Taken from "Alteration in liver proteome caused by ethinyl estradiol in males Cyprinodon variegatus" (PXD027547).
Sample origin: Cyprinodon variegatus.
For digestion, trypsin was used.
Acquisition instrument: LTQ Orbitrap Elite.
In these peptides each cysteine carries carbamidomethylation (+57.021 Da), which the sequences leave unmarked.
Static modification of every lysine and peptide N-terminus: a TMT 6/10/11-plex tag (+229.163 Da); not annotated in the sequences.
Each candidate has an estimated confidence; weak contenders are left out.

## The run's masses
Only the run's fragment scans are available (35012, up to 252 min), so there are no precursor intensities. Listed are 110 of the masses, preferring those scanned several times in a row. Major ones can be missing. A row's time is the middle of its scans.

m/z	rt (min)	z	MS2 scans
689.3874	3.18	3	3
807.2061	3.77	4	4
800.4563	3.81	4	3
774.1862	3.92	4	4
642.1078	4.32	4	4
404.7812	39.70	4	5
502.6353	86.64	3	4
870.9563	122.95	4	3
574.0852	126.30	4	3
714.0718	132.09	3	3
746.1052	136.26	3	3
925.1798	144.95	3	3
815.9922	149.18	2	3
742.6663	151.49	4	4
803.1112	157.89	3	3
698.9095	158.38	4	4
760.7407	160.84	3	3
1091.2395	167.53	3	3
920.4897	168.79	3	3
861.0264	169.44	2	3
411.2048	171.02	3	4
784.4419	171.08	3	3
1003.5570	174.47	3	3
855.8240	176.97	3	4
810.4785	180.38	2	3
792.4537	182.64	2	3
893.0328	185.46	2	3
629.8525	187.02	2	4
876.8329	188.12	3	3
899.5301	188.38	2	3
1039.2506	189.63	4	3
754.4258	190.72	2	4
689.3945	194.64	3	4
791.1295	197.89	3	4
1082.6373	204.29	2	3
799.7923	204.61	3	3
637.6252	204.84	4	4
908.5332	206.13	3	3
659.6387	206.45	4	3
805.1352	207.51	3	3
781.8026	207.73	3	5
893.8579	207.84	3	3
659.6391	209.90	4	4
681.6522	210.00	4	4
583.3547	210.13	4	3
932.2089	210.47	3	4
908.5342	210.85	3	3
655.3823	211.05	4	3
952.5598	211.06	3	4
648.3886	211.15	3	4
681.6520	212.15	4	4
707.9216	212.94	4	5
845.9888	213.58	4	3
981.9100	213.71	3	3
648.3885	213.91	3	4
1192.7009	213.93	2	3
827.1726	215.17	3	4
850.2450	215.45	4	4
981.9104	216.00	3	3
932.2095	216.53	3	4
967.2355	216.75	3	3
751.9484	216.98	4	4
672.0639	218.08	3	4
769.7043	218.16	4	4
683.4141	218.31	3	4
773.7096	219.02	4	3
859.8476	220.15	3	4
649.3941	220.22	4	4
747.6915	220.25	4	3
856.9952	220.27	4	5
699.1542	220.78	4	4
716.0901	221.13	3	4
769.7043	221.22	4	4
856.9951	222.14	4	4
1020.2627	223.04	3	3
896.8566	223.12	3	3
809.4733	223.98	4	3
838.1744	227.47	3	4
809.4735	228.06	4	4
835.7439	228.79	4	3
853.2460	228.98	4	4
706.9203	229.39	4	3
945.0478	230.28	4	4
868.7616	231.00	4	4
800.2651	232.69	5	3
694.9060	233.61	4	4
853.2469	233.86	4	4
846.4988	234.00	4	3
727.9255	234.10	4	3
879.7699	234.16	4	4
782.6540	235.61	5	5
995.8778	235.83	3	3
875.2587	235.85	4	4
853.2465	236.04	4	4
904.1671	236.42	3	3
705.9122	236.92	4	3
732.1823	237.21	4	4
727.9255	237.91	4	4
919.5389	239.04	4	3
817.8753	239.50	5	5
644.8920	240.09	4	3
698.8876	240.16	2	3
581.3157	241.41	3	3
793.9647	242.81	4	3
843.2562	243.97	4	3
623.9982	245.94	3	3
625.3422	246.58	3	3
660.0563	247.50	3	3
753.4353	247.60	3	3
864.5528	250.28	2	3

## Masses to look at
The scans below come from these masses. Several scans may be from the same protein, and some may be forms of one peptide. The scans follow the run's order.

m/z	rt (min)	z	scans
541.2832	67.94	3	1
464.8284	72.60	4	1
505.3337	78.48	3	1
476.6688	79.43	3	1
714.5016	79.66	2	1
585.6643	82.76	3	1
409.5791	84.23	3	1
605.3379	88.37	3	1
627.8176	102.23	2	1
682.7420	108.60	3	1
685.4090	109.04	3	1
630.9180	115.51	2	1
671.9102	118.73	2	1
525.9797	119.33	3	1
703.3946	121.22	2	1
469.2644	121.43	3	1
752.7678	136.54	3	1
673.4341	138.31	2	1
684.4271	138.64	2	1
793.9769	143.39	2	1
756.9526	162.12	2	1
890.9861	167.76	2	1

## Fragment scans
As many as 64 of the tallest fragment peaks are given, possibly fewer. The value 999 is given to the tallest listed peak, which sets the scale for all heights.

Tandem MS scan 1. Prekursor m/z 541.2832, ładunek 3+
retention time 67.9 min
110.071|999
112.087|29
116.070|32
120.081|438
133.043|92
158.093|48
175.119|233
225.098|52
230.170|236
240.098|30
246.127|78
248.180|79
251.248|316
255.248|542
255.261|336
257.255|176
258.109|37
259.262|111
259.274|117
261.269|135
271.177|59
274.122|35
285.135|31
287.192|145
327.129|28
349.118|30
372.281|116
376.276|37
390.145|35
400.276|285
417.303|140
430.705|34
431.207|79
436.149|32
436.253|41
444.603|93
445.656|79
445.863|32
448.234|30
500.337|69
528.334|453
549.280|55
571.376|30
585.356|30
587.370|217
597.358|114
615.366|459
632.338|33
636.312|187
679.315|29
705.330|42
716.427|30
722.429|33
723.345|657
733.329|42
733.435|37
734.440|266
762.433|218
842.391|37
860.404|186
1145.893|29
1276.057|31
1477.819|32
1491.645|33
Best match: GLQSFHSSTCIR (0.99)
Protein: Metalloendopeptidase (A0A3Q2D018)
Explained peaks:
110.071|999 <imm H>
112.087|29 <imm R-NH3>
116.070|32 <none>
120.081|438 <imm F>
133.043|92 <imm C(cam)>
158.093|48 <y1-NH3>
175.119|233 <y1>
225.098|52 <HS internal>
230.170|236 <whole tag>
240.098|30 <none>
246.127|78 <CI-CO internal>
248.180|79 <none>
251.248|316 <none>
255.248|542 <none>
255.261|336 <none>
257.255|176 <none>
258.109|37 <none>
259.262|111 <none>
259.274|117 <none>
261.269|135 <none>
271.177|59 <y2-NH3>
274.122|35 <CI internal>
285.135|31 <FH internal>
287.192|145 <b1>
327.129|28 <none>
349.118|30 <STC internal>
372.281|116 <a2>
376.276|37 <none>
390.145|35 <none>
400.276|285 <b2>
417.303|140 <none>
430.705|34 <y7++>
431.207|79 <y3-NH3>
436.149|32 <SSTC internal>
436.253|41 <none>
444.603|93 <none>
445.656|79 <none>
445.863|32 <none>
448.234|30 <y3>
500.337|69 <a3>
528.334|453 <b3>
549.280|55 <y4>
571.376|30 <none>
585.356|30 <none>
587.370|217 <a4>
597.358|114 <b4-H2O>
615.366|459 <b4>
632.338|33 <none>
636.312|187 <y5>
679.315|29 <none>
705.330|42 <y6-H2O>
716.427|30 <none>
722.429|33 <none>
723.345|657 <y6>
733.329|42 <none>
733.435|37 <none>
734.440|266 <a5>
762.433|218 <b5>
842.391|37 <y7-H2O>
860.404|186 <y7>
1145.893|29 <none>
1276.057|31 <none>
1477.819|32 <none>
1491.645|33 <none>

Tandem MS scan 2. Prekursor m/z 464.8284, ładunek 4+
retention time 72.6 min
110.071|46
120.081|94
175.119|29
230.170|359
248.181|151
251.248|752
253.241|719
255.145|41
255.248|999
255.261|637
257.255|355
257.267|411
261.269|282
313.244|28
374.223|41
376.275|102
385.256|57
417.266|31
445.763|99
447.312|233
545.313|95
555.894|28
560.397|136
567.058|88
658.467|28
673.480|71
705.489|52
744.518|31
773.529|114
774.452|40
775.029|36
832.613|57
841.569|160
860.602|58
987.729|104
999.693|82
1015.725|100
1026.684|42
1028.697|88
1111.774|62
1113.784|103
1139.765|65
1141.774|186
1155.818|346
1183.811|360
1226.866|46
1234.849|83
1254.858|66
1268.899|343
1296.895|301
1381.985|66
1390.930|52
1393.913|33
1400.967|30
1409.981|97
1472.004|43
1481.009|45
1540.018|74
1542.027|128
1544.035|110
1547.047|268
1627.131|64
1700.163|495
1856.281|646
Best match: AKKPALIAK (0.99)
Protein: Elongation factor 1-beta (A0A3Q2EGB0)
Explained peaks:
110.071|46 <none>
120.081|94 <none>
175.119|29 <none>
230.170|359 <whole tag>
248.181|151 <none>
251.248|752 <none>
253.241|719 <none>
255.145|41 <none>
255.248|999 <none>
255.261|637 <none>
257.255|355 <none>
257.267|411 <none>
261.269|282 <none>
313.244|28 <none>
374.223|41 <none>
376.275|102 <y1>
385.256|57 <none>
417.266|31 <none>
445.763|99 <none>
447.312|233 <y2>
545.313|95 <none>
555.894|28 <none>
560.397|136 <y3>
567.058|88 <none>
658.467|28 <b2>
673.480|71 <y4>
705.489|52 <b7++>
744.518|31 <y5>
773.529|114 <none>
774.452|40 <none>
775.029|36 <none>
832.613|57 <none>
841.569|160 <y6>
860.602|58 <none>
987.729|104 <a3>
999.693|82 <none>
1015.725|100 <b3>
1026.684|42 <none>
1028.697|88 <none>
1111.774|62 <none>
1113.784|103 <none>
1139.765|65 <none>
1141.774|186 <none>
1155.818|346 <a5>
1183.811|360 <b5>
1226.866|46 <none>
1234.849|83 <none>
1254.858|66 <none>
1268.899|343 <a6>
1296.895|301 <b6>
1381.985|66 <a7>
1390.930|52 <none>
1393.913|33 <none>
1400.967|30 <none>
1409.981|97 <b7>
1472.004|43 <none>
1481.009|45 <b8>
1540.018|74 <none>
1542.027|128 <none>
1544.035|110 <none>
1547.047|268 <none>
1627.131|64 <none>
1700.163|495 <none>
1856.281|646 <precursor>

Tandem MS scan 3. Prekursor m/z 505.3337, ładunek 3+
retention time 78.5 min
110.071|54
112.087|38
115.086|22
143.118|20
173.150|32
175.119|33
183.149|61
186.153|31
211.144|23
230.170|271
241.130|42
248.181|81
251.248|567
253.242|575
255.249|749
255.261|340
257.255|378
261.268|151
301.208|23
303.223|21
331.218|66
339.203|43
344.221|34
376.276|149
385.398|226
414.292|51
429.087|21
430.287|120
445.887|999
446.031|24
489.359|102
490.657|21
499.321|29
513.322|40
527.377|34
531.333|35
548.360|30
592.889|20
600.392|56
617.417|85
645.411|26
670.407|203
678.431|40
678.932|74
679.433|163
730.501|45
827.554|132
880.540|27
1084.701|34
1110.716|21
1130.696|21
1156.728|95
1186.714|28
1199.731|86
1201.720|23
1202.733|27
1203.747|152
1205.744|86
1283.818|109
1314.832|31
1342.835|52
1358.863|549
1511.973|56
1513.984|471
Best match: TVTRPLQLK (0.90)
Protein: Copine-3 (A0A3Q2CA92)
Explained peaks:
110.071|54 <none>
112.087|38 <imm R-NH3>
115.086|22 <none>
143.118|20 <none>
173.150|32 <none>
175.119|33 <none>
183.149|61 <none>
186.153|31 <none>
211.144|23 <none>
230.170|271 <whole tag>
241.130|42 <none>
248.181|81 <none>
251.248|567 <none>
253.242|575 <none>
255.249|749 <none>
255.261|340 <none>
257.255|378 <none>
261.268|151 <none>
301.208|23 <none>
303.223|21 <a1>
331.218|66 <b1>
339.203|43 <none>
344.221|34 <b4++>
376.276|149 <y1>
385.398|226 <none>
414.292|51 <none>
429.087|21 <none>
430.287|120 <b2>
445.887|999 <none>
446.031|24 <none>
489.359|102 <y2>
490.657|21 <none>
499.321|29 <none>
513.322|40 <b7++>
527.377|34 <none>
531.333|35 <b3>
548.360|30 <none>
592.889|20 <none>
600.392|56 <y3-NH3>
617.417|85 <y3>
645.411|26 <none>
670.407|203 <b4-NH3>
678.431|40 <none>
678.932|74 <none>
679.433|163 <none>
730.501|45 <y4>
827.554|132 <y5>
880.540|27 <b6-NH3>
1084.701|34 <y7>
1110.716|21 <none>
1130.696|21 <none>
1156.728|95 <none>
1186.714|28 <none>
1199.731|86 <none>
1201.720|23 <none>
1202.733|27 <none>
1203.747|152 <none>
1205.744|86 <none>
1283.818|109 <none>
1314.832|31 <none>
1342.835|52 <none>
1358.863|549 <none>
1511.973|56 <none>
1513.984|471 <precursor>

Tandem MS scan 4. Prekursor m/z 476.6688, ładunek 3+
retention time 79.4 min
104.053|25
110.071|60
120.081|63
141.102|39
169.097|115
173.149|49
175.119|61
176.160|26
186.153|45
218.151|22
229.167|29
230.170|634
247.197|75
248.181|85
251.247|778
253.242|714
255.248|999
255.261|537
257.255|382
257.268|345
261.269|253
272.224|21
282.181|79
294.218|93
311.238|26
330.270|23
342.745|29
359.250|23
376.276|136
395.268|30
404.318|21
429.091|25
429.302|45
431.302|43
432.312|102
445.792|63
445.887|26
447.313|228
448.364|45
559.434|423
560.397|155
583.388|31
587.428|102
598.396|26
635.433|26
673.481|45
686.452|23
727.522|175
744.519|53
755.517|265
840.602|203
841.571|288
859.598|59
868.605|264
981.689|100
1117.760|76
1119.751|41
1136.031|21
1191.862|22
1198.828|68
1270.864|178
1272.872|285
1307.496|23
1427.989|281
Against scan 2, the neutral mass is about 428.30 Da lighter. The peaks in common include scan 2's y1, y2, y3, y4, y5 and y6. Shifted by that mass: scan 2's b3 to 587.428 (b1 here), b5 to 755.517 (b3 here), b6 to 868.605 (b4 here), b7 to 981.689 (b5 here).
Best match: KPALIAK (0.99)
Protein: Elongation factor 1-beta (A0A3Q2EGB0)
Explained peaks:
104.053|25 <none>
110.071|60 <none>
120.081|63 <none>
141.102|39 <none>
169.097|115 <none>
173.149|49 <none>
175.119|61 <none>
176.160|26 <none>
186.153|45 <none>
218.151|22 <none>
229.167|29 <none>
230.170|634 <whole tag>
247.197|75 <none>
248.181|85 <none>
251.247|778 <none>
253.242|714 <none>
255.248|999 <none>
255.261|537 <none>
257.255|382 <none>
257.268|345 <none>
261.269|253 <none>
272.224|21 <none>
282.181|79 <PAL internal>
294.218|93 <b1++>
311.238|26 <none>
330.270|23 <none>
342.745|29 <b2++>
359.250|23 <y1-NH3>
376.276|136 <y1>
395.268|30 <PALI internal>
404.318|21 <none>
429.091|25 <none>
429.302|45 <y2-H2O>
431.302|43 <none>
432.312|102 <none>
445.792|63 <none>
445.887|26 <none>
447.313|228 <y2>
448.364|45 <none>
559.434|423 <a1>
560.397|155 <y3>
583.388|31 <none>
587.428|102 <b1>
598.396|26 <none>
635.433|26 <none>
673.481|45 <y4>
686.452|23 <none>
727.522|175 <a3>
744.519|53 <y5>
755.517|265 <b3>
840.602|203 <a4>
841.571|288 <y6>
859.598|59 <none>
868.605|264 <b4>
981.689|100 <b5>
1117.760|76 <none>
1119.751|41 <none>
1136.031|21 <none>
1191.862|22 <none>
1198.828|68 <none>
1270.864|178 <none>
1272.872|285 <none>
1307.496|23 <none>
1427.989|281 <precursor>

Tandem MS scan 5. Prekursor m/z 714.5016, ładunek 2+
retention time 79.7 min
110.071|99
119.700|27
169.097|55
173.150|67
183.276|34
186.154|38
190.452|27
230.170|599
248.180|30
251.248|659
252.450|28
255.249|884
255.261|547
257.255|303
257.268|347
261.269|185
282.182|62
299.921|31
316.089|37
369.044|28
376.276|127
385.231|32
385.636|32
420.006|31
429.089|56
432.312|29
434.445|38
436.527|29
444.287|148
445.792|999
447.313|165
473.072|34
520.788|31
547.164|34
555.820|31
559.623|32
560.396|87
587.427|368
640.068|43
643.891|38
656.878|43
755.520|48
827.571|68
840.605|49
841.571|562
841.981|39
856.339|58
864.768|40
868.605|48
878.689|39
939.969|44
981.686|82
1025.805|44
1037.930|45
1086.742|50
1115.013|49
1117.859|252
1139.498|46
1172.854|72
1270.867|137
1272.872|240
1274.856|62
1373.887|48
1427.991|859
Same neutral mass as scan 4, at another charge and at about the same time. Recurring here: that scan's b1, b3, b4, b5, y1, y2, y3 and y6.
Best match: KPALIAK (0.95)
Protein: Elongation factor 1-beta (A0A3Q2EGB0)
Explained peaks:
110.071|99 <none>
119.700|27 <none>
169.097|55 <none>
173.150|67 <none>
183.276|34 <none>
186.154|38 <none>
190.452|27 <none>
230.170|599 <whole tag>
248.180|30 <none>
251.248|659 <none>
252.450|28 <none>
255.249|884 <none>
255.261|547 <none>
257.255|303 <none>
257.268|347 <none>
261.269|185 <none>
282.182|62 <none>
299.921|31 <none>
316.089|37 <none>
369.044|28 <none>
376.276|127 <y1>
385.231|32 <none>
385.636|32 <none>
420.006|31 <none>
429.089|56 <none>
432.312|29 <none>
434.445|38 <none>
436.527|29 <none>
444.287|148 <none>
445.792|999 <none>
447.313|165 <y2>
473.072|34 <none>
520.788|31 <none>
547.164|34 <none>
555.820|31 <none>
559.623|32 <none>
560.396|87 <y3>
587.427|368 <b1>
640.068|43 <none>
643.891|38 <none>
656.878|43 <none>
755.520|48 <b3>
827.571|68 <none>
840.605|49 <a4>
841.571|562 <y6>
841.981|39 <none>
856.339|58 <none>
864.768|40 <none>
868.605|48 <b4>
878.689|39 <none>
939.969|44 <none>
981.686|82 <b5>
1025.805|44 <none>
1037.930|45 <none>
1086.742|50 <none>
1115.013|49 <none>
1117.859|252 <none>
1139.498|46 <none>
1172.854|72 <none>
1270.867|137 <none>
1272.872|240 <none>
1274.856|62 <none>
1373.887|48 <none>
1427.991|859 <precursor>

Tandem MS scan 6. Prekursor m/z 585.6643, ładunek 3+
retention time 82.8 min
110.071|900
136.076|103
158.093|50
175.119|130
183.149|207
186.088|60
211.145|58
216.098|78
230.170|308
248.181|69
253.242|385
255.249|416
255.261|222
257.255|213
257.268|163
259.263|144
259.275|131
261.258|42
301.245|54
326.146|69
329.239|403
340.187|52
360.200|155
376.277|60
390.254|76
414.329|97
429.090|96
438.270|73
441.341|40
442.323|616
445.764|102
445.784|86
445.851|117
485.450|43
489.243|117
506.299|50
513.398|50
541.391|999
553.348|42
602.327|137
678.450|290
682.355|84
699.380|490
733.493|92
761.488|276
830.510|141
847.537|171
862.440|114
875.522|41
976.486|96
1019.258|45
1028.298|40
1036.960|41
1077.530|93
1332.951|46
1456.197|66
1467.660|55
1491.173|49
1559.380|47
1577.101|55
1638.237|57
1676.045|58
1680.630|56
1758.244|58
Best match: VIVHTNYPLEGQR (0.99)
Protein: Amylo-alpha-1, 6-glucosidase, 4-alpha-glucanotransferase a (A0A3Q2DR60)
Explained peaks:
110.071|900 <imm H>
136.076|103 <imm Y>
158.093|50 <y1-NH3>
175.119|130 <y1>
183.149|207 <PL-CO internal>
186.088|60 <GQ internal>
211.145|58 <PL internal>
216.098|78 <TN internal>
230.170|308 <whole tag>
248.181|69 <none>
253.242|385 <none>
255.249|416 <none>
255.261|222 <none>
257.255|213 <none>
257.268|163 <none>
259.263|144 <none>
259.275|131 <none>
261.258|42 <none>
301.245|54 <a1>
326.146|69 <none>
329.239|403 <b1>
340.187|52 <PLE internal>
360.200|155 <y3>
376.277|60 <none>
390.254|76 <b5++>
414.329|97 <a2>
429.090|96 <none>
438.270|73 <b6-H2O++>
441.341|40 <none>
442.323|616 <b2>
445.764|102 <none>
445.784|86 <none>
445.851|117 <none>
485.450|43 <none>
489.243|117 <y4>
506.299|50 <none>
513.398|50 <a3>
541.391|999 <b3>
553.348|42 <none>
602.327|137 <y5>
678.450|290 <b4>
682.355|84 <y6-NH3>
699.380|490 <y6>
733.493|92 <none>
761.488|276 <b5-H2O>
830.510|141 <none>
847.537|171 <none>
862.440|114 <y7>
875.522|41 <b6-H2O>
976.486|96 <y8>
1019.258|45 <none>
1028.298|40 <none>
1036.960|41 <none>
1077.530|93 <y9>
1332.951|46 <none>
1456.197|66 <none>
1467.660|55 <none>
1491.173|49 <none>
1559.380|47 <none>
1577.101|55 <none>
1638.237|57 <none>
1676.045|58 <none>
1680.630|56 <none>
1758.244|58 <none>

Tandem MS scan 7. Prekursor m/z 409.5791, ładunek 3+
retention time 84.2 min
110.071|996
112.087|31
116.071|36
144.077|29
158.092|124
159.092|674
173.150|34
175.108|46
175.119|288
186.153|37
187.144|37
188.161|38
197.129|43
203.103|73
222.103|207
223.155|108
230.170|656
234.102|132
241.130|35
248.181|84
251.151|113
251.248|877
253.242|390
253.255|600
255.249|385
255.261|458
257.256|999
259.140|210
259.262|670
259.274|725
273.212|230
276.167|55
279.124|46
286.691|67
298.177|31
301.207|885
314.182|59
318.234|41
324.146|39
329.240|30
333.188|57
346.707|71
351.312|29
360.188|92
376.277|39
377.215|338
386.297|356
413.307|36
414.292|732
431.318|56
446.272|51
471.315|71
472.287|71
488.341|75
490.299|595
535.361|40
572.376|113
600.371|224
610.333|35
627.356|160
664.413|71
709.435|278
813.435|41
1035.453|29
Best match: AIWHLTTR (0.99)
Protein: Amylo-alpha-1, 6-glucosidase, 4-alpha-glucanotransferase a (A0A3Q2DR60)
Explained peaks:
110.071|996 <imm H>
112.087|31 <imm R-NH3>
116.071|36 <none>
144.077|29 <none>
158.092|124 <y1-NH3>
159.092|674 <imm W>
173.150|34 <none>
175.108|46 <TT-CO internal>
175.119|288 <y1>
186.153|37 <none>
187.144|37 <none>
188.161|38 <none>
197.129|43 <none>
203.103|73 <TT internal>
222.103|207 <none>
223.155|108 <HL-CO internal>
230.170|656 <whole tag>
234.102|132 <none>
241.130|35 <none>
248.181|84 <none>
251.151|113 <HL internal>
251.248|877 <none>
253.242|390 <none>
253.255|600 <none>
255.249|385 <none>
255.261|458 <none>
257.256|999 <none>
259.140|210 <y2-NH3>
259.262|670 <none>
259.274|725 <none>
273.212|230 <a1>
276.167|55 <y2>
279.124|46 <none>
286.691|67 <none>
298.177|31 <none>
301.207|885 <b1>
314.182|59 <y5++>
318.234|41 <none>
324.146|39 <WH internal>
329.240|30 <none>
333.188|57 <none>
346.707|71 <none>
351.312|29 <none>
360.188|92 <y3-NH3>
376.277|39 <none>
377.215|338 <y3>
386.297|356 <a2>
413.307|36 <none>
414.292|732 <b2>
431.318|56 <none>
446.272|51 <none>
471.315|71 <none>
472.287|71 <y4-H2O>
488.341|75 <none>
490.299|595 <y4>
535.361|40 <none>
572.376|113 <a3>
600.371|224 <b3>
610.333|35 <y5-NH3>
627.356|160 <y5>
664.413|71 <none>
709.435|278 <none>
813.435|41 <y6>
1035.453|29 <none>

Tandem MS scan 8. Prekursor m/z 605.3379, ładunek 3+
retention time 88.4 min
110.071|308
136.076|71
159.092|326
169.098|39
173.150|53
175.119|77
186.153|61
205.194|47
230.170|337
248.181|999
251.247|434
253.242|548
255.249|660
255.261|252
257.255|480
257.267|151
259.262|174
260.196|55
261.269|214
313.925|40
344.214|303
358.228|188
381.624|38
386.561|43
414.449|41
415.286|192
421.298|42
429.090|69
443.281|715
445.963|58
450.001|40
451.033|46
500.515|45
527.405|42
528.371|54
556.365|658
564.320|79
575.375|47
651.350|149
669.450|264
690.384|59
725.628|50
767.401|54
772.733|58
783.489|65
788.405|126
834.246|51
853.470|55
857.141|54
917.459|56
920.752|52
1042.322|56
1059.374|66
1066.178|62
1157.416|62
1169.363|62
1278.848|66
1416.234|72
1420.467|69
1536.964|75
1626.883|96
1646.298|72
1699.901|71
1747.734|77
Best match: no peptide assigned

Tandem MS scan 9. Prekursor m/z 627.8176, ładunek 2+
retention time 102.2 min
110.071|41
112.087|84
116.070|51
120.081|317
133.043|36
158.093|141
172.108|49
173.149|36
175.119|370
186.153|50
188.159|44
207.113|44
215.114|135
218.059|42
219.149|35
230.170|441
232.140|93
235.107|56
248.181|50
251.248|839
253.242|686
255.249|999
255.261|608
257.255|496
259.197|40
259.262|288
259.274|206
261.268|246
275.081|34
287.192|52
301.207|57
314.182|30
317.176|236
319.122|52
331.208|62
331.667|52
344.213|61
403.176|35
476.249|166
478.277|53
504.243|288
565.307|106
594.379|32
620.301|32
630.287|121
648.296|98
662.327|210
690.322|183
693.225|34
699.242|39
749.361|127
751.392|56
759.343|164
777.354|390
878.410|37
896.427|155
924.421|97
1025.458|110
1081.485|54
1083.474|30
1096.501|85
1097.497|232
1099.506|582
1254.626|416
Best match: GGCWSFVGR (0.99)
Protein: Metalloendopeptidase (A0A3Q2D018)
Explained peaks:
110.071|41 <none>
112.087|84 <imm R-NH3>
116.070|51 <none>
120.081|317 <imm F>
133.043|36 <imm C(cam)>
158.093|141 <y1-NH3>
172.108|49 <none>
173.149|36 <none>
175.119|370 <y1>
186.153|50 <none>
188.159|44 <none>
207.113|44 <none>
215.114|135 <y2-NH3>
218.059|42 <none>
219.149|35 <none>
230.170|441 <whole tag>
232.140|93 <y2>
235.107|56 <none>
248.181|50 <none>
251.248|839 <none>
253.242|686 <none>
255.249|999 <none>
255.261|608 <none>
257.255|496 <none>
259.197|40 <a1>
259.262|288 <none>
259.274|206 <none>
261.268|246 <none>
275.081|34 <none>
287.192|52 <b1>
301.207|57 <none>
314.182|30 <y3-NH3>
317.176|236 <none>
319.122|52 <none>
331.208|62 <y3>
331.667|52 <none>
344.213|61 <b2>
403.176|35 <none>
476.249|166 <a3>
478.277|53 <y4>
504.243|288 <b3>
565.307|106 <y5>
594.379|32 <none>
620.301|32 <none>
630.287|121 <none>
648.296|98 <none>
662.327|210 <a4>
690.322|183 <b4>
693.225|34 <none>
699.242|39 <none>
749.361|127 <a5>
751.392|56 <y6>
759.343|164 <b5-H2O>
777.354|390 <b5>
878.410|37 <none>
896.427|155 <a6>
924.421|97 <b6>
1025.458|110 <none>
1081.485|54 <none>
1083.474|30 <none>
1096.501|85 <none>
1097.497|232 <none>
1099.506|582 <none>
1254.626|416 <precursor>

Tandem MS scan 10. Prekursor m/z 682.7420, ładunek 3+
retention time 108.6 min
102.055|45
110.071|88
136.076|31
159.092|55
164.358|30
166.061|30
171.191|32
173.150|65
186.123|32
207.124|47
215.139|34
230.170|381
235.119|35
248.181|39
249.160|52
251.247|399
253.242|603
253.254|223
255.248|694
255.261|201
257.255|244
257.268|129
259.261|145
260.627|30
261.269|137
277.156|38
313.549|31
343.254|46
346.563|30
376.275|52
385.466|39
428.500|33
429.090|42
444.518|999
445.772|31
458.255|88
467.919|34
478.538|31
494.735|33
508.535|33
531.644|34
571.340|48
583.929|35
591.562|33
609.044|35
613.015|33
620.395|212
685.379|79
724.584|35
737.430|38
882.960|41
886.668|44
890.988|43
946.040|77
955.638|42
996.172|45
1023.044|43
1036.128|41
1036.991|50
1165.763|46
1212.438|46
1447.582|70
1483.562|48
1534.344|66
Best match: NNLNPTWKPFK (0.50); something else (0.50)
Protein: a variant or close relative of Copine-3 (A0A3Q2CA92), if the peptide is right
Explained peaks:
102.055|45 <none>
110.071|88 <none>
136.076|31 <none>
159.092|55 <imm W>
164.358|30 <none>
166.061|30 <none>
171.191|32 <none>
173.150|65 <none>
186.123|32 <none>
207.124|47 <none>
215.139|34 <none>
230.170|381 <whole tag>
235.119|35 <none>
248.181|39 <none>
249.160|52 <none>
251.247|399 <none>
253.242|603 <none>
253.254|223 <none>
255.248|694 <none>
255.261|201 <none>
257.255|244 <none>
257.268|129 <none>
259.261|145 <none>
260.627|30 <none>
261.269|137 <none>
277.156|38 <none>
313.549|31 <none>
343.254|46 <none>
346.563|30 <none>
376.275|52 <y1>
385.466|39 <none>
428.500|33 <none>
429.090|42 <none>
444.518|999 <none>
445.772|31 <none>
458.255|88 <b2>
467.919|34 <none>
478.538|31 <none>
494.735|33 <none>
508.535|33 <none>
531.644|34 <none>
571.340|48 <b3>
583.929|35 <none>
591.562|33 <none>
609.044|35 <none>
613.015|33 <none>
620.395|212 <y3>
685.379|79 <b4>
724.584|35 <none>
737.430|38 <none>
882.960|41 <none>
886.668|44 <none>
890.988|43 <none>
946.040|77 <none>
955.638|42 <none>
996.172|45 <none>
1023.044|43 <none>
1036.128|41 <none>
1036.991|50 <none>
1165.763|46 <none>
1212.438|46 <none>
1447.582|70 <none>
1483.562|48 <none>
1534.344|66 <none>

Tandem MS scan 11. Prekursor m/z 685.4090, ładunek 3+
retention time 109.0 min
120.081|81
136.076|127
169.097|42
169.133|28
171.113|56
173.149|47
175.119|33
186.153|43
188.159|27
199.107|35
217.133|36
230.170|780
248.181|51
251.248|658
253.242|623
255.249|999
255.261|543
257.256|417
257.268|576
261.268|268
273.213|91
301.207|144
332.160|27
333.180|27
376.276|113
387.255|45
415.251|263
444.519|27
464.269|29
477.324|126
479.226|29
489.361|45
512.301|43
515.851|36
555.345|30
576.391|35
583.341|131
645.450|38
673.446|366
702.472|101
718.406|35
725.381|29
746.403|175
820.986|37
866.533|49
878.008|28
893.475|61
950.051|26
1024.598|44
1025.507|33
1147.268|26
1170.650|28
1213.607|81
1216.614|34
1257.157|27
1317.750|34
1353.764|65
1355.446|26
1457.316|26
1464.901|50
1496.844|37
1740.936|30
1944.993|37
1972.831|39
Best match: ANPAYFMKPVTK (0.99)
Protein: Transmembrane 6 superfamily member 2a (A0A3Q2CFS2)
Explained peaks:
120.081|81 <imm F>
136.076|127 <imm Y>
169.097|42 <none>
169.133|28 <none>
171.113|56 <none>
173.149|47 <none>
175.119|33 <none>
186.153|43 <none>
188.159|27 <none>
199.107|35 <none>
217.133|36 <none>
230.170|780 <whole tag>
248.181|51 <none>
251.248|658 <none>
253.242|623 <none>
255.249|999 <none>
255.261|543 <none>
257.256|417 <none>
257.268|576 <none>
261.268|268 <none>
273.213|91 <a1>
301.207|144 <b1>
332.160|27 <PAY internal>
333.180|27 <none>
376.276|113 <y1>
387.255|45 <a2>
415.251|263 <b2>
444.519|27 <none>
464.269|29 <none>
477.324|126 <y2>
479.226|29 <PAYF internal>
489.361|45 <none>
512.301|43 <b3>
515.851|36 <y5++>
555.345|30 <a4>
576.391|35 <y3>
583.341|131 <b4>
645.450|38 <none>
673.446|366 <y4>
702.472|101 <none>
718.406|35 <a5>
725.381|29 <none>
746.403|175 <b5>
820.986|37 <none>
866.533|49 <none>
878.008|28 <none>
893.475|61 <b6>
950.051|26 <none>
1024.598|44 <none>
1025.507|33 <none>
1147.268|26 <none>
1170.650|28 <none>
1213.607|81 <none>
1216.614|34 <none>
1257.157|27 <none>
1317.750|34 <none>
1353.764|65 <none>
1355.446|26 <none>
1457.316|26 <none>
1464.901|50 <none>
1496.844|37 <none>
1740.936|30 <none>
1944.993|37 <none>
1972.831|39 <none>

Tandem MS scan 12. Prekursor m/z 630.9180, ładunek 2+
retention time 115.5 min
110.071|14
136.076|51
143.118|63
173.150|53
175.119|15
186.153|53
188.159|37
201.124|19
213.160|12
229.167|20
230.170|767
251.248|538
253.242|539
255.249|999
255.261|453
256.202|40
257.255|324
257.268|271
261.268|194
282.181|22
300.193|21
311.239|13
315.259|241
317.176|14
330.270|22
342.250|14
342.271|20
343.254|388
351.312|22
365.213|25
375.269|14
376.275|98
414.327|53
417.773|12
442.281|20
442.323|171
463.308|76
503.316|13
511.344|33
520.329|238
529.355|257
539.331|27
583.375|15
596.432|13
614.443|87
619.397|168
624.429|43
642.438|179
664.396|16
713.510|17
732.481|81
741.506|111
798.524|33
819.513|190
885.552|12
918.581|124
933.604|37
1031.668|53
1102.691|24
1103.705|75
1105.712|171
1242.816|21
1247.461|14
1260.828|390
Best match: LVSLVGSK (0.99)
Protein: Proteasome subunit alpha type-1 (A0A3Q2D331)
Explained peaks:
110.071|14 <none>
136.076|51 <none>
143.118|63 <none>
173.150|53 <none>
175.119|15 <none>
186.153|53 <none>
188.159|37 <none>
201.124|19 <none>
213.160|12 <none>
229.167|20 <none>
230.170|767 <whole tag>
251.248|538 <none>
253.242|539 <none>
255.249|999 <none>
255.261|453 <none>
256.202|40 <none>
257.255|324 <none>
257.268|271 <none>
261.268|194 <none>
282.181|22 <VSL-H2O internal>
300.193|21 <VSL internal>
311.239|13 <none>
315.259|241 <a1>
317.176|14 <none>
330.270|22 <none>
342.250|14 <none>
342.271|20 <none>
343.254|388 <b1>
351.312|22 <none>
365.213|25 <none>
375.269|14 <none>
376.275|98 <y1>
414.327|53 <a2>
417.773|12 <none>
442.281|20 <none>
442.323|171 <b2>
463.308|76 <y2>
503.316|13 <none>
511.344|33 <b3-H2O>
520.329|238 <y3>
529.355|257 <b3>
539.331|27 <none>
583.375|15 <none>
596.432|13 <none>
614.443|87 <a4>
619.397|168 <y4>
624.429|43 <b4-H2O>
642.438|179 <b4>
664.396|16 <none>
713.510|17 <a5>
732.481|81 <y5>
741.506|111 <b5>
798.524|33 <b6>
819.513|190 <y6>
885.552|12 <b7>
918.581|124 <y7>
933.604|37 <none>
1031.668|53 <none>
1102.691|24 <none>
1103.705|75 <none>
1105.712|171 <none>
1242.816|21 <none>
1247.461|14 <none>
1260.828|390 <precursor>

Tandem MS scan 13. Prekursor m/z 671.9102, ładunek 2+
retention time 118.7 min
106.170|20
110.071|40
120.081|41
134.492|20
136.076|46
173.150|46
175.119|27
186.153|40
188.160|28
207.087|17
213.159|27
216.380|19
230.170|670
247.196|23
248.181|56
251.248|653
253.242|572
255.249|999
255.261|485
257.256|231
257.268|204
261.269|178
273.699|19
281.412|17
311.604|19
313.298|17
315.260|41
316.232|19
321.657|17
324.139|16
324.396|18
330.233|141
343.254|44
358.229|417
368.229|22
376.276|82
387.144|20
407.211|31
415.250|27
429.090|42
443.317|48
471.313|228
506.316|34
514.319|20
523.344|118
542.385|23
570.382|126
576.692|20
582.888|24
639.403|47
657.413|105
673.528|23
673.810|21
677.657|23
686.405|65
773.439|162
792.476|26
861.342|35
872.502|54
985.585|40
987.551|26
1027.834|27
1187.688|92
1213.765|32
Best match: QLVSYFK (0.99)
Protein: Copine-3 (A0A3Q2CA92)
Explained peaks:
106.170|20 <none>
110.071|40 <none>
120.081|41 <imm F>
134.492|20 <none>
136.076|46 <imm Y>
173.150|46 <none>
175.119|27 <none>
186.153|40 <none>
188.160|28 <none>
207.087|17 <none>
213.159|27 <none>
216.380|19 <none>
230.170|670 <whole tag>
247.196|23 <none>
248.181|56 <none>
251.248|653 <none>
253.242|572 <none>
255.249|999 <none>
255.261|485 <none>
257.256|231 <none>
257.268|204 <none>
261.269|178 <none>
273.699|19 <none>
281.412|17 <none>
311.604|19 <none>
313.298|17 <none>
315.260|41 <none>
316.232|19 <none>
321.657|17 <none>
324.139|16 <none>
324.396|18 <none>
330.233|141 <a1>
343.254|44 <none>
358.229|417 <b1>
368.229|22 <none>
376.276|82 <y1>
387.144|20 <none>
407.211|31 <none>
415.250|27 <none>
429.090|42 <none>
443.317|48 <a2>
471.313|228 <b2>
506.316|34 <y2-NH3>
514.319|20 <none>
523.344|118 <y2>
542.385|23 <a3>
570.382|126 <b3>
576.692|20 <none>
582.888|24 <none>
639.403|47 <b4-H2O>
657.413|105 <b4>
673.528|23 <none>
673.810|21 <none>
677.657|23 <none>
686.405|65 <y3>
773.439|162 <y4>
792.476|26 <none>
861.342|35 <none>
872.502|54 <y5>
985.585|40 <y6>
987.551|26 <none>
1027.834|27 <none>
1187.688|92 <none>
1213.765|32 <none>

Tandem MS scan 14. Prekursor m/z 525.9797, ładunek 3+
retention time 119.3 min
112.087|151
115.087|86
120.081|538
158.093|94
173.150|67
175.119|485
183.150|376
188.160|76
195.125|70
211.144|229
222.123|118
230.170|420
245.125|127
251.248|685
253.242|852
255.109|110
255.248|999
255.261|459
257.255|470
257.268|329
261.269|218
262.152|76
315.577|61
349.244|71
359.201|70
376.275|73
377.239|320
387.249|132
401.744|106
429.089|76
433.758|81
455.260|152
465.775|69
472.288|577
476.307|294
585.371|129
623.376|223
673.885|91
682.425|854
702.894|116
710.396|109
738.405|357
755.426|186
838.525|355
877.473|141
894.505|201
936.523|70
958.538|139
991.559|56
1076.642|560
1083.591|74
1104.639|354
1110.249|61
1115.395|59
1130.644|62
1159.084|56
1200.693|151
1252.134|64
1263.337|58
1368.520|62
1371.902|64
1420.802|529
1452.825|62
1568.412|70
Best match: FVFDRPLPISR (0.99)
Protein: Proteasome subunit alpha type-1 (A0A3Q2D331)
Explained peaks:
112.087|151 <imm R-NH3>
115.087|86 <none>
120.081|538 <imm F>
158.093|94 <y1-NH3>
173.150|67 <none>
175.119|485 <y1>
183.150|376 <none>
188.160|76 <none>
195.125|70 <none>
211.144|229 <none>
222.123|118 <none>
230.170|420 <whole tag>
245.125|127 <y2-NH3>
251.248|685 <none>
253.242|852 <none>
255.109|110 <none>
255.248|999 <none>
255.261|459 <none>
257.255|470 <none>
257.268|329 <none>
261.269|218 <none>
262.152|76 <y2>
315.577|61 <none>
349.244|71 <a1>
359.201|70 <none>
376.275|73 <none>
377.239|320 <b1>
387.249|132 <none>
401.744|106 <none>
429.089|76 <none>
433.758|81 <none>
455.260|152 <y4-NH3>
465.775|69 <none>
472.288|577 <y4>
476.307|294 <b2>
585.371|129 <y5>
623.376|223 <b3>
673.885|91 <none>
682.425|854 <y6>
702.894|116 <none>
710.396|109 <none>
738.405|357 <b4>
755.426|186 <none>
838.525|355 <y7>
877.473|141 <b5-NH3>
894.505|201 <b5>
936.523|70 <y8-NH3>
958.538|139 <none>
991.559|56 <b6>
1076.642|560 <a7>
1083.591|74 <y9-NH3>
1104.639|354 <b7>
1110.249|61 <none>
1115.395|59 <none>
1130.644|62 <none>
1159.084|56 <none>
1200.693|151 <none>
1252.134|64 <none>
1263.337|58 <none>
1368.520|62 <none>
1371.902|64 <none>
1420.802|529 <none>
1452.825|62 <none>
1568.412|70 <none>

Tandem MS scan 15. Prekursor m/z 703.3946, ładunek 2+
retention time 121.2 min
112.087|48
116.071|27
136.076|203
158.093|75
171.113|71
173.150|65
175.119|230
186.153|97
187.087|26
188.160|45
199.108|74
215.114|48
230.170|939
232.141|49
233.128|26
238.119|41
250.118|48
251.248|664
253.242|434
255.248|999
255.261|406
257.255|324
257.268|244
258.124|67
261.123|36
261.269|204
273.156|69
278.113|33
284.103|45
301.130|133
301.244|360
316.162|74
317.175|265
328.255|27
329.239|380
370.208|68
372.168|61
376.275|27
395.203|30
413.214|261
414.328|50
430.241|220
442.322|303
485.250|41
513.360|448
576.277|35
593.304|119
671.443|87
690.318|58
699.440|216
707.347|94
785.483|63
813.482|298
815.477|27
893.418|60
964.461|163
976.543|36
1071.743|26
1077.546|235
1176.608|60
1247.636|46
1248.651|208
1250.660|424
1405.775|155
Best match: VLAWNYPTGR (0.99)
Protein: Amylo-alpha-1, 6-glucosidase, 4-alpha-glucanotransferase a (A0A3Q2DR60)
Explained peaks:
112.087|48 <imm R-NH3>
116.071|27 <none>
136.076|203 <imm Y>
158.093|75 <y1-NH3>
171.113|71 <none>
173.150|65 <none>
175.119|230 <y1>
186.153|97 <none>
187.087|26 <none>
188.160|45 <none>
199.108|74 <none>
215.114|48 <y2-NH3>
230.170|939 <whole tag>
232.141|49 <y2>
233.128|26 <none>
238.119|41 <none>
250.118|48 <none>
251.248|664 <none>
253.242|434 <none>
255.248|999 <none>
255.261|406 <none>
257.255|324 <none>
257.268|244 <none>
258.124|67 <none>
261.123|36 <none>
261.269|204 <none>
273.156|69 <none>
278.113|33 <none>
284.103|45 <none>
301.130|133 <none>
301.244|360 <a1>
316.162|74 <y3-NH3>
317.175|265 <none>
328.255|27 <none>
329.239|380 <b1>
370.208|68 <none>
372.168|61 <AWN internal>
376.275|27 <none>
395.203|30 <none>
413.214|261 <y4-NH3>
414.328|50 <a2>
430.241|220 <y4>
442.322|303 <b2>
485.250|41 <LAWN internal>
513.360|448 <b3>
576.277|35 <y5-NH3>
593.304|119 <y5>
671.443|87 <a4>
690.318|58 <y6-NH3>
699.440|216 <b4>
707.347|94 <y6>
785.483|63 <a5>
813.482|298 <b5>
815.477|27 <none>
893.418|60 <y7>
964.461|163 <y8>
976.543|36 <b6>
1071.743|26 <none>
1077.546|235 <y9>
1176.608|60 <none>
1247.636|46 <none>
1248.651|208 <none>
1250.660|424 <none>
1405.775|155 <precursor>

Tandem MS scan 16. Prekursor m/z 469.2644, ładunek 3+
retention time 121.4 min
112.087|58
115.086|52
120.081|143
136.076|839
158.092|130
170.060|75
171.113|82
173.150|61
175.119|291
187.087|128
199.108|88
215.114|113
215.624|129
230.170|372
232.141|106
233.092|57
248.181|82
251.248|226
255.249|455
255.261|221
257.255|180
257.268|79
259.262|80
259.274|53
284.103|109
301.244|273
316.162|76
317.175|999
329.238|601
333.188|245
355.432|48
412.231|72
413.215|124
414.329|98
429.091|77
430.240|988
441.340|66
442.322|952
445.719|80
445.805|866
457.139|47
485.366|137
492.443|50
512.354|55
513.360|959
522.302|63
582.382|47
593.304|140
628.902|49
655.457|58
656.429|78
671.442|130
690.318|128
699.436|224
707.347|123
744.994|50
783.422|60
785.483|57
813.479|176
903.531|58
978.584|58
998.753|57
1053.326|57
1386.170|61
Same neutral mass as scan 15, in a different charge state and at about the same time. The peaks in common include scan 15's b3, b4, b5, y1, y2, y4, y5 and y6.
Best match: VLAWNYPTGR (0.99)
Protein: Amylo-alpha-1, 6-glucosidase, 4-alpha-glucanotransferase a (A0A3Q2DR60)
Explained peaks:
112.087|58 <imm R-NH3>
115.086|52 <none>
120.081|143 <none>
136.076|839 <imm Y>
158.092|130 <y1-NH3>
170.060|75 <none>
171.113|82 <PT-CO internal>
173.150|61 <none>
175.119|291 <y1>
187.087|128 <none>
199.108|88 <PT internal>
215.114|113 <y2-NH3>
215.624|129 <y4++>
230.170|372 <whole tag>
232.141|106 <y2>
233.092|57 <none>
248.181|82 <none>
251.248|226 <none>
255.249|455 <none>
255.261|221 <none>
257.255|180 <none>
257.268|79 <none>
259.262|80 <none>
259.274|53 <none>
284.103|109 <none>
301.244|273 <a1>
316.162|76 <y3-NH3>
317.175|999 <none>
329.238|601 <b1>
333.188|245 <y3>
355.432|48 <none>
412.231|72 <y4-H2O>
413.215|124 <y4-NH3>
414.329|98 <a2>
429.091|77 <none>
430.240|988 <y4>
441.340|66 <none>
442.322|952 <b2>
445.719|80 <none>
445.805|866 <none>
457.139|47 <none>
485.366|137 <a3>
492.443|50 <none>
512.354|55 <none>
513.360|959 <b3>
522.302|63 <none>
582.382|47 <none>
593.304|140 <y5>
628.902|49 <none>
655.457|58 <none>
656.429|78 <none>
671.442|130 <a4>
690.318|128 <y6-NH3>
699.436|224 <b4>
707.347|123 <y6>
744.994|50 <none>
783.422|60 <none>
785.483|57 <a5>
813.479|176 <b5>
903.531|58 <none>
978.584|58 <none>
998.753|57 <none>
1053.326|57 <none>
1386.170|61 <none>

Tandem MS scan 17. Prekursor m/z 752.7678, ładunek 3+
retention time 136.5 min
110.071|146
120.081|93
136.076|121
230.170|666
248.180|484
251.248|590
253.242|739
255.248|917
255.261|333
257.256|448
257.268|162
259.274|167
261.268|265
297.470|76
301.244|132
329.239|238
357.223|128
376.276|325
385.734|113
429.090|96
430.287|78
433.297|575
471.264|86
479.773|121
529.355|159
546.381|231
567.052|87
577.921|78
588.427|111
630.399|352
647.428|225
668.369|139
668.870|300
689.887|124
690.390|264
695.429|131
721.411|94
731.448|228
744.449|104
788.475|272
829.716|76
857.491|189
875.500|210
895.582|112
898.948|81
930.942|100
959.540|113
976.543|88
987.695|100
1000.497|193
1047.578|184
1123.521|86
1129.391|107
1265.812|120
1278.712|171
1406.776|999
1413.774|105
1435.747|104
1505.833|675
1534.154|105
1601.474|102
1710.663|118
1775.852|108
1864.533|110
Best match: VTVTTGSTALTNSFTIGK (0.99)
Protein: Fatty acid-binding protein, liver-type (A0A3Q2DFZ8)
Explained peaks:
110.071|146 <none>
120.081|93 <imm F>
136.076|121 <none>
230.170|666 <whole tag>
248.180|484 <none>
251.248|590 <none>
253.242|739 <none>
255.248|917 <none>
255.261|333 <none>
257.256|448 <none>
257.268|162 <none>
259.274|167 <none>
261.268|265 <none>
297.470|76 <none>
301.244|132 <a1>
329.239|238 <b1>
357.223|128 <none>
376.276|325 <y1>
385.734|113 <none>
429.090|96 <none>
430.287|78 <b2>
433.297|575 <y2>
471.264|86 <none>
479.773|121 <none>
529.355|159 <b3>
546.381|231 <y3>
567.052|87 <none>
577.921|78 <none>
588.427|111 <none>
630.399|352 <b4>
647.428|225 <y4>
668.369|139 <none>
668.870|300 <none>
689.887|124 <none>
690.390|264 <none>
695.429|131 <none>
721.411|94 <none>
731.448|228 <b5>
744.449|104 <none>
788.475|272 <b6>
829.716|76 <none>
857.491|189 <b7-H2O>
875.500|210 <b7>
895.582|112 <none>
898.948|81 <none>
930.942|100 <none>
959.540|113 <none>
976.543|88 <b8>
987.695|100 <none>
1000.497|193 <none>
1047.578|184 <b9>
1123.521|86 <none>
1129.391|107 <none>
1265.812|120 <none>
1278.712|171 <none>
1406.776|999 <none>
1413.774|105 <none>
1435.747|104 <none>
1505.833|675 <none>
1534.154|105 <none>
1601.474|102 <none>
1710.663|118 <none>
1775.852|108 <none>
1864.533|110 <none>

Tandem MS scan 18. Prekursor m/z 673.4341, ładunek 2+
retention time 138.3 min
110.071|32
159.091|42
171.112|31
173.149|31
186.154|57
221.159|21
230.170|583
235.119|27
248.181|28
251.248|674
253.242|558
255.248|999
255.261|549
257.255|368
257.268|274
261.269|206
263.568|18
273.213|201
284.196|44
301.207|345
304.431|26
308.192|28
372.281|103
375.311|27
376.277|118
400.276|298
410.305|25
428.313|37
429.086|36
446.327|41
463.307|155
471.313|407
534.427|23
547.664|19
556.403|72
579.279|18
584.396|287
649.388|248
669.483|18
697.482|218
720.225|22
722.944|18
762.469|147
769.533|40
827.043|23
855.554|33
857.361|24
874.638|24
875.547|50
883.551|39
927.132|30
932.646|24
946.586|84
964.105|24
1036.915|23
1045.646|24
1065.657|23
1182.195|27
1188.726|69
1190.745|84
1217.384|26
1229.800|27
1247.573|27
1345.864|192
Best match: AVALLWSK (0.99)
Protein: Succinate dehydrogenase [ubiquinone] cytochrome b small subunit (A0A3Q2DS57)
Explained peaks:
110.071|32 <none>
159.091|42 <imm W>
171.112|31 <none>
173.149|31 <none>
186.154|57 <none>
221.159|21 <none>
230.170|583 <whole tag>
235.119|27 <none>
248.181|28 <none>
251.248|674 <none>
253.242|558 <none>
255.248|999 <none>
255.261|549 <none>
257.255|368 <none>
257.268|274 <none>
261.269|206 <none>
263.568|18 <none>
273.213|201 <a1>
284.196|44 <VAL internal>
301.207|345 <b1>
304.431|26 <none>
308.192|28 <none>
372.281|103 <a2>
375.311|27 <none>
376.277|118 <y1>
400.276|298 <b2>
410.305|25 <none>
428.313|37 <none>
429.086|36 <none>
446.327|41 <none>
463.307|155 <y2>
471.313|407 <b3>
534.427|23 <none>
547.664|19 <none>
556.403|72 <a4>
579.279|18 <none>
584.396|287 <b4>
649.388|248 <y3>
669.483|18 <a5>
697.482|218 <b5>
720.225|22 <none>
722.944|18 <none>
762.469|147 <y4>
769.533|40 <none>
827.043|23 <none>
855.554|33 <none>
857.361|24 <none>
874.638|24 <none>
875.547|50 <y5>
883.551|39 <b6>
927.132|30 <none>
932.646|24 <none>
946.586|84 <y6>
964.105|24 <none>
1036.915|23 <none>
1045.646|24 <none>
1065.657|23 <none>
1182.195|27 <none>
1188.726|69 <none>
1190.745|84 <none>
1217.384|26 <none>
1229.800|27 <none>
1247.573|27 <none>
1345.864|192 <precursor>

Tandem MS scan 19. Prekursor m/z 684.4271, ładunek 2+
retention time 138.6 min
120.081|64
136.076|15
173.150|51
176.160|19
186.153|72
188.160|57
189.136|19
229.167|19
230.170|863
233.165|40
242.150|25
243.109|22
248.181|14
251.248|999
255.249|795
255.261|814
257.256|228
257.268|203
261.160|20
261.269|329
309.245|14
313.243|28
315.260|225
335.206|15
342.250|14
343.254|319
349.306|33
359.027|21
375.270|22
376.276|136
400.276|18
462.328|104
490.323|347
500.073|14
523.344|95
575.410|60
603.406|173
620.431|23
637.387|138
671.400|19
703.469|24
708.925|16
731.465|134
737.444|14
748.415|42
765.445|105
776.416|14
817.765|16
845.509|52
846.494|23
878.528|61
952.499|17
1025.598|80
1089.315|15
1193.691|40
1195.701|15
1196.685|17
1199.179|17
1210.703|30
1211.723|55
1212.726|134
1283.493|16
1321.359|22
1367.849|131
Best match: LFLQNFK (0.99)
Protein: Parvalbumin (A0A3Q2E620)
Explained peaks:
120.081|64 <imm F>
136.076|15 <none>
173.150|51 <none>
176.160|19 <none>
186.153|72 <none>
188.160|57 <none>
189.136|19 <none>
229.167|19 <none>
230.170|863 <whole tag>
233.165|40 <none>
242.150|25 <none>
243.109|22 <none>
248.181|14 <none>
251.248|999 <none>
255.249|795 <none>
255.261|814 <none>
257.256|228 <none>
257.268|203 <none>
261.160|20 <none>
261.269|329 <none>
309.245|14 <none>
313.243|28 <none>
315.260|225 <a1>
335.206|15 <none>
342.250|14 <none>
343.254|319 <b1>
349.306|33 <none>
359.027|21 <none>
375.270|22 <none>
376.276|136 <y1>
400.276|18 <none>
462.328|104 <a2>
490.323|347 <b2>
500.073|14 <none>
523.344|95 <y2>
575.410|60 <a3>
603.406|173 <b3>
620.431|23 <none>
637.387|138 <y3>
671.400|19 <none>
703.469|24 <a4>
708.925|16 <none>
731.465|134 <b4>
737.444|14 <none>
748.415|42 <y4-NH3>
765.445|105 <y4>
776.416|14 <none>
817.765|16 <none>
845.509|52 <b5>
846.494|23 <none>
878.528|61 <y5>
952.499|17 <none>
1025.598|80 <y6>
1089.315|15 <none>
1193.691|40 <none>
1195.701|15 <none>
1196.685|17 <none>
1199.179|17 <none>
1210.703|30 <none>
1211.723|55 <none>
1212.726|134 <none>
1283.493|16 <none>
1321.359|22 <none>
1367.849|131 <precursor>

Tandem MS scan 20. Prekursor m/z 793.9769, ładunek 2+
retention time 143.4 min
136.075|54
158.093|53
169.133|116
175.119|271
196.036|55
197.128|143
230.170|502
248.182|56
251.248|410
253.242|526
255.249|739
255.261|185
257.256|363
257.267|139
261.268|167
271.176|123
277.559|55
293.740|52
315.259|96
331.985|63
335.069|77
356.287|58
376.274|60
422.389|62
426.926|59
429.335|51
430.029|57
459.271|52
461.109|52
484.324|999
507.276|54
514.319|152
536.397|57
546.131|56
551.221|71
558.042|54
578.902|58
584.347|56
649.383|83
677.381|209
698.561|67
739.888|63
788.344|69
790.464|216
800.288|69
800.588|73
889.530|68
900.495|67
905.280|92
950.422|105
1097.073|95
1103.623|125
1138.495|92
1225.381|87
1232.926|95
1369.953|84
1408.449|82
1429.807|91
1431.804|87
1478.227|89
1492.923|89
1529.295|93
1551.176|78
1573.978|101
Best match: LGGGYIVVDPVLR (0.99)
Protein: Amylo-alpha-1, 6-glucosidase, 4-alpha-glucanotransferase a (A0A3Q2DR60)
Explained peaks:
136.075|54 <imm Y>
158.093|53 <y1-NH3>
169.133|116 <none>
175.119|271 <y1>
196.036|55 <none>
197.128|143 <none>
230.170|502 <whole tag>
248.182|56 <none>
251.248|410 <none>
253.242|526 <none>
255.249|739 <none>
255.261|185 <none>
257.256|363 <none>
257.267|139 <none>
261.268|167 <none>
271.176|123 <y2-NH3>
277.559|55 <none>
293.740|52 <none>
315.259|96 <a1>
331.985|63 <none>
335.069|77 <none>
356.287|58 <none>
376.274|60 <none>
422.389|62 <none>
426.926|59 <none>
429.335|51 <none>
430.029|57 <none>
459.271|52 <none>
461.109|52 <none>
484.324|999 <y4>
507.276|54 <none>
514.319|152 <b4>
536.397|57 <none>
546.131|56 <none>
551.221|71 <none>
558.042|54 <none>
578.902|58 <none>
584.347|56 <none>
649.383|83 <a5>
677.381|209 <b5>
698.561|67 <none>
739.888|63 <none>
788.344|69 <none>
790.464|216 <b6>
800.288|69 <none>
800.588|73 <none>
889.530|68 <b7>
900.495|67 <none>
905.280|92 <none>
950.422|105 <none>
1097.073|95 <none>
1103.623|125 <b9>
1138.495|92 <none>
1225.381|87 <none>
1232.926|95 <none>
1369.953|84 <none>
1408.449|82 <none>
1429.807|91 <none>
1431.804|87 <none>
1478.227|89 <none>
1492.923|89 <none>
1529.295|93 <none>
1551.176|78 <none>
1573.978|101 <none>

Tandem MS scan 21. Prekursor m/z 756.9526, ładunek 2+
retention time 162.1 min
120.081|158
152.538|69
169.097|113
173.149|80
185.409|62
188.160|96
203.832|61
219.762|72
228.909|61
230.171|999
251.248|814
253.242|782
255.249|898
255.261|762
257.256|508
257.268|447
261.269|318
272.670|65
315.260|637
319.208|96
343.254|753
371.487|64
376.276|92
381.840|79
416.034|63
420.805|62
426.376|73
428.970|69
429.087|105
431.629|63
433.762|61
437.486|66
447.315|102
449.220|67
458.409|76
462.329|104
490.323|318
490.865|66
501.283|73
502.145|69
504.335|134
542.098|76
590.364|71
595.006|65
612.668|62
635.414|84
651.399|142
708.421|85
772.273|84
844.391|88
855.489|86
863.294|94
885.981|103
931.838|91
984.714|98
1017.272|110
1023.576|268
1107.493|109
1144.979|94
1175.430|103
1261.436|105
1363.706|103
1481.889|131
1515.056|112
Best match: LFPAFGFGAK (0.99)
Protein: Copine-3 (A0A3Q2CA92)
Explained peaks:
120.081|158 <imm F>
152.538|69 <none>
169.097|113 <none>
173.149|80 <none>
185.409|62 <none>
188.160|96 <none>
203.832|61 <none>
219.762|72 <none>
228.909|61 <none>
230.171|999 <whole tag>
251.248|814 <none>
253.242|782 <none>
255.249|898 <none>
255.261|762 <none>
257.256|508 <none>
257.268|447 <none>
261.269|318 <none>
272.670|65 <none>
315.260|637 <a1>
319.208|96 <none>
343.254|753 <b1>
371.487|64 <none>
376.276|92 <y1>
381.840|79 <none>
416.034|63 <none>
420.805|62 <none>
426.376|73 <none>
428.970|69 <none>
429.087|105 <none>
431.629|63 <none>
433.762|61 <none>
437.486|66 <none>
447.315|102 <y2>
449.220|67 <none>
458.409|76 <none>
462.329|104 <a2>
490.323|318 <b2>
490.865|66 <none>
501.283|73 <none>
502.145|69 <none>
504.335|134 <y3>
542.098|76 <none>
590.364|71 <none>
595.006|65 <none>
612.668|62 <none>
635.414|84 <none>
651.399|142 <y4>
708.421|85 <y5>
772.273|84 <none>
844.391|88 <none>
855.489|86 <y6>
863.294|94 <none>
885.981|103 <none>
931.838|91 <none>
984.714|98 <none>
1017.272|110 <none>
1023.576|268 <y8>
1107.493|109 <none>
1144.979|94 <none>
1175.430|103 <none>
1261.436|105 <none>
1363.706|103 <none>
1481.889|131 <none>
1515.056|112 <none>

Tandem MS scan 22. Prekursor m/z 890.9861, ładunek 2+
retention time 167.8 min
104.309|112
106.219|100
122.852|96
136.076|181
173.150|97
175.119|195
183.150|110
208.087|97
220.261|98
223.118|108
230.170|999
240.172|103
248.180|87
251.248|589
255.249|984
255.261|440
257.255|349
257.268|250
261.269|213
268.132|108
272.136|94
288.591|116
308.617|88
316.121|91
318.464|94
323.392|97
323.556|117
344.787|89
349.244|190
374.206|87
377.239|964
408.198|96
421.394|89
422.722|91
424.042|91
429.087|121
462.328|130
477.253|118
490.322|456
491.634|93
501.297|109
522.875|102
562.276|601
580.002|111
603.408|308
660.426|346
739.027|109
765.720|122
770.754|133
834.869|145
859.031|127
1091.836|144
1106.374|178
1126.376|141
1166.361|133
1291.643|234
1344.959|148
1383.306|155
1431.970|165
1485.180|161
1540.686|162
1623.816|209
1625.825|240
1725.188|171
Best match: FLIGPIYADLCNR (0.80); something else (0.20)
Protein: UDP-glucuronosyltransferase (A0A3Q2DZR8), if the peptide is right
Explained peaks:
104.309|112 <none>
106.219|100 <none>
122.852|96 <none>
136.076|181 <imm Y>
173.150|97 <none>
175.119|195 <y1>
183.150|110 <none>
208.087|97 <none>
220.261|98 <none>
223.118|108 <none>
230.170|999 <whole tag>
240.172|103 <none>
248.180|87 <none>
251.248|589 <none>
255.249|984 <none>
255.261|440 <none>
257.255|349 <none>
257.268|250 <none>
261.269|213 <none>
268.132|108 <none>
272.136|94 <y2-NH3>
288.591|116 <none>
308.617|88 <none>
316.121|91 <none>
318.464|94 <none>
323.392|97 <none>
323.556|117 <none>
344.787|89 <none>
349.244|190 <a1>
374.206|87 <PIY internal>
377.239|964 <b1>
408.198|96 <none>
421.394|89 <none>
422.722|91 <none>
424.042|91 <none>
429.087|121 <none>
462.328|130 <a2>
477.253|118 <none>
490.322|456 <b2>
491.634|93 <none>
501.297|109 <none>
522.875|102 <none>
562.276|601 <y4>
580.002|111 <none>
603.408|308 <b3>
660.426|346 <b4>
739.027|109 <none>
765.720|122 <none>
770.754|133 <none>
834.869|145 <none>
859.031|127 <none>
1091.836|144 <none>
1106.374|178 <none>
1126.376|141 <none>
1166.361|133 <none>
1291.643|234 <y11>
1344.959|148 <none>
1383.306|155 <none>
1431.970|165 <none>
1485.180|161 <none>
1540.686|162 <none>
1623.816|209 <none>
1625.825|240 <none>
1725.188|171 <none>

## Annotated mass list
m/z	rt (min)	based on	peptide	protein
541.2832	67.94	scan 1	GLQSFHSSTCIR	Metalloendopeptidase (A0A3Q2D018)
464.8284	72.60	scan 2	AKKPALIAK	Elongation factor 1-beta (A0A3Q2EGB0)
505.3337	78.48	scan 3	TVTRPLQLK	Copine-3 (A0A3Q2CA92)
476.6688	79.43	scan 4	KPALIAK	Elongation factor 1-beta (A0A3Q2EGB0)
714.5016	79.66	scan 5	KPALIAK	Elongation factor 1-beta (A0A3Q2EGB0)
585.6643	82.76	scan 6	VIVHTNYPLEGQR	Amylo-alpha-1, 6-glucosidase, 4-alpha-glucanotransferase a (A0A3Q2DR60)
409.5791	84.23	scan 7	AIWHLTTR	Amylo-alpha-1, 6-glucosidase, 4-alpha-glucanotransferase a (A0A3Q2DR60)
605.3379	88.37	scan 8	unknown	-
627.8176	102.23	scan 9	GGCWSFVGR	Metalloendopeptidase (A0A3Q2D018)
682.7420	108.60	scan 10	NNLNPTWKPFK (uncertain)	a variant or close relative of Copine-3 (A0A3Q2CA92), if the peptide is right
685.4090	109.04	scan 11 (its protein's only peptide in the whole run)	ANPAYFMKPVTK	Transmembrane 6 superfamily member 2a (A0A3Q2CFS2) (rests on one peptide)
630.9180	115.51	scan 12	LVSLVGSK	Proteasome subunit alpha type-1 (A0A3Q2D331)
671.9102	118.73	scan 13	QLVSYFK	Copine-3 (A0A3Q2CA92)
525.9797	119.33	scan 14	FVFDRPLPISR	Proteasome subunit alpha type-1 (A0A3Q2D331)
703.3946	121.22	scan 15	VLAWNYPTGR	Amylo-alpha-1, 6-glucosidase, 4-alpha-glucanotransferase a (A0A3Q2DR60)
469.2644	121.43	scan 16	VLAWNYPTGR	Amylo-alpha-1, 6-glucosidase, 4-alpha-glucanotransferase a (A0A3Q2DR60)
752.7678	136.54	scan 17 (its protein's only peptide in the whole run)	VTVTTGSTALTNSFTIGK	Fatty acid-binding protein, liver-type (A0A3Q2DFZ8) (rests on one peptide)
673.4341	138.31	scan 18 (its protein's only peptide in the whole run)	AVALLWSK	Succinate dehydrogenase [ubiquinone] cytochrome b small subunit (A0A3Q2DS57) (rests on one peptide)
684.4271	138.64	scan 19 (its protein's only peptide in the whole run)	LFLQNFK	Parvalbumin (A0A3Q2E620) (rests on one peptide)
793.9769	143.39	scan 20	LGGGYIVVDPVLR	Amylo-alpha-1, 6-glucosidase, 4-alpha-glucanotransferase a (A0A3Q2DR60)
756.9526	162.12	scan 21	LFPAFGFGAK	Copine-3 (A0A3Q2CA92)
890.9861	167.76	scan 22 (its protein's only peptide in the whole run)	FLIGPIYADLCNR (uncertain)	UDP-glucuronosyltransferase (A0A3Q2DZR8), if the peptide is right (rests on one peptide)

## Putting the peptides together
- Scans 1 and 9: 2 peptides of Metalloendopeptidase (A0A3Q2D018). These scans cover residues 111-122 and 139-147 of its 285 residues.
- Scans 2, 4 and 5: 2 peptides of Elongation factor 1-beta (A0A3Q2EGB0). These scans cover residues 207-215 of its 301 residues.
- Scans 3, 13 and 21: 3 peptides of Copine-3 (A0A3Q2CA92). These scans cover residues 108-116, 339-348 and 542-548 of its 563 residues. Scan 10 may belong here too.
- Scans 6, 7, 15, 16 and 20: 4 peptides of Amylo-alpha-1, 6-glucosidase, 4-alpha-glucanotransferase a (A0A3Q2DR60). These scans cover residues 49-61, 69-78, 104-116 and 255-262 of its 593 residues.
- Scans 12 and 14: 2 peptides of Proteasome subunit alpha type-1 (A0A3Q2D331). These scans cover residues 72-90 of its 238 residues.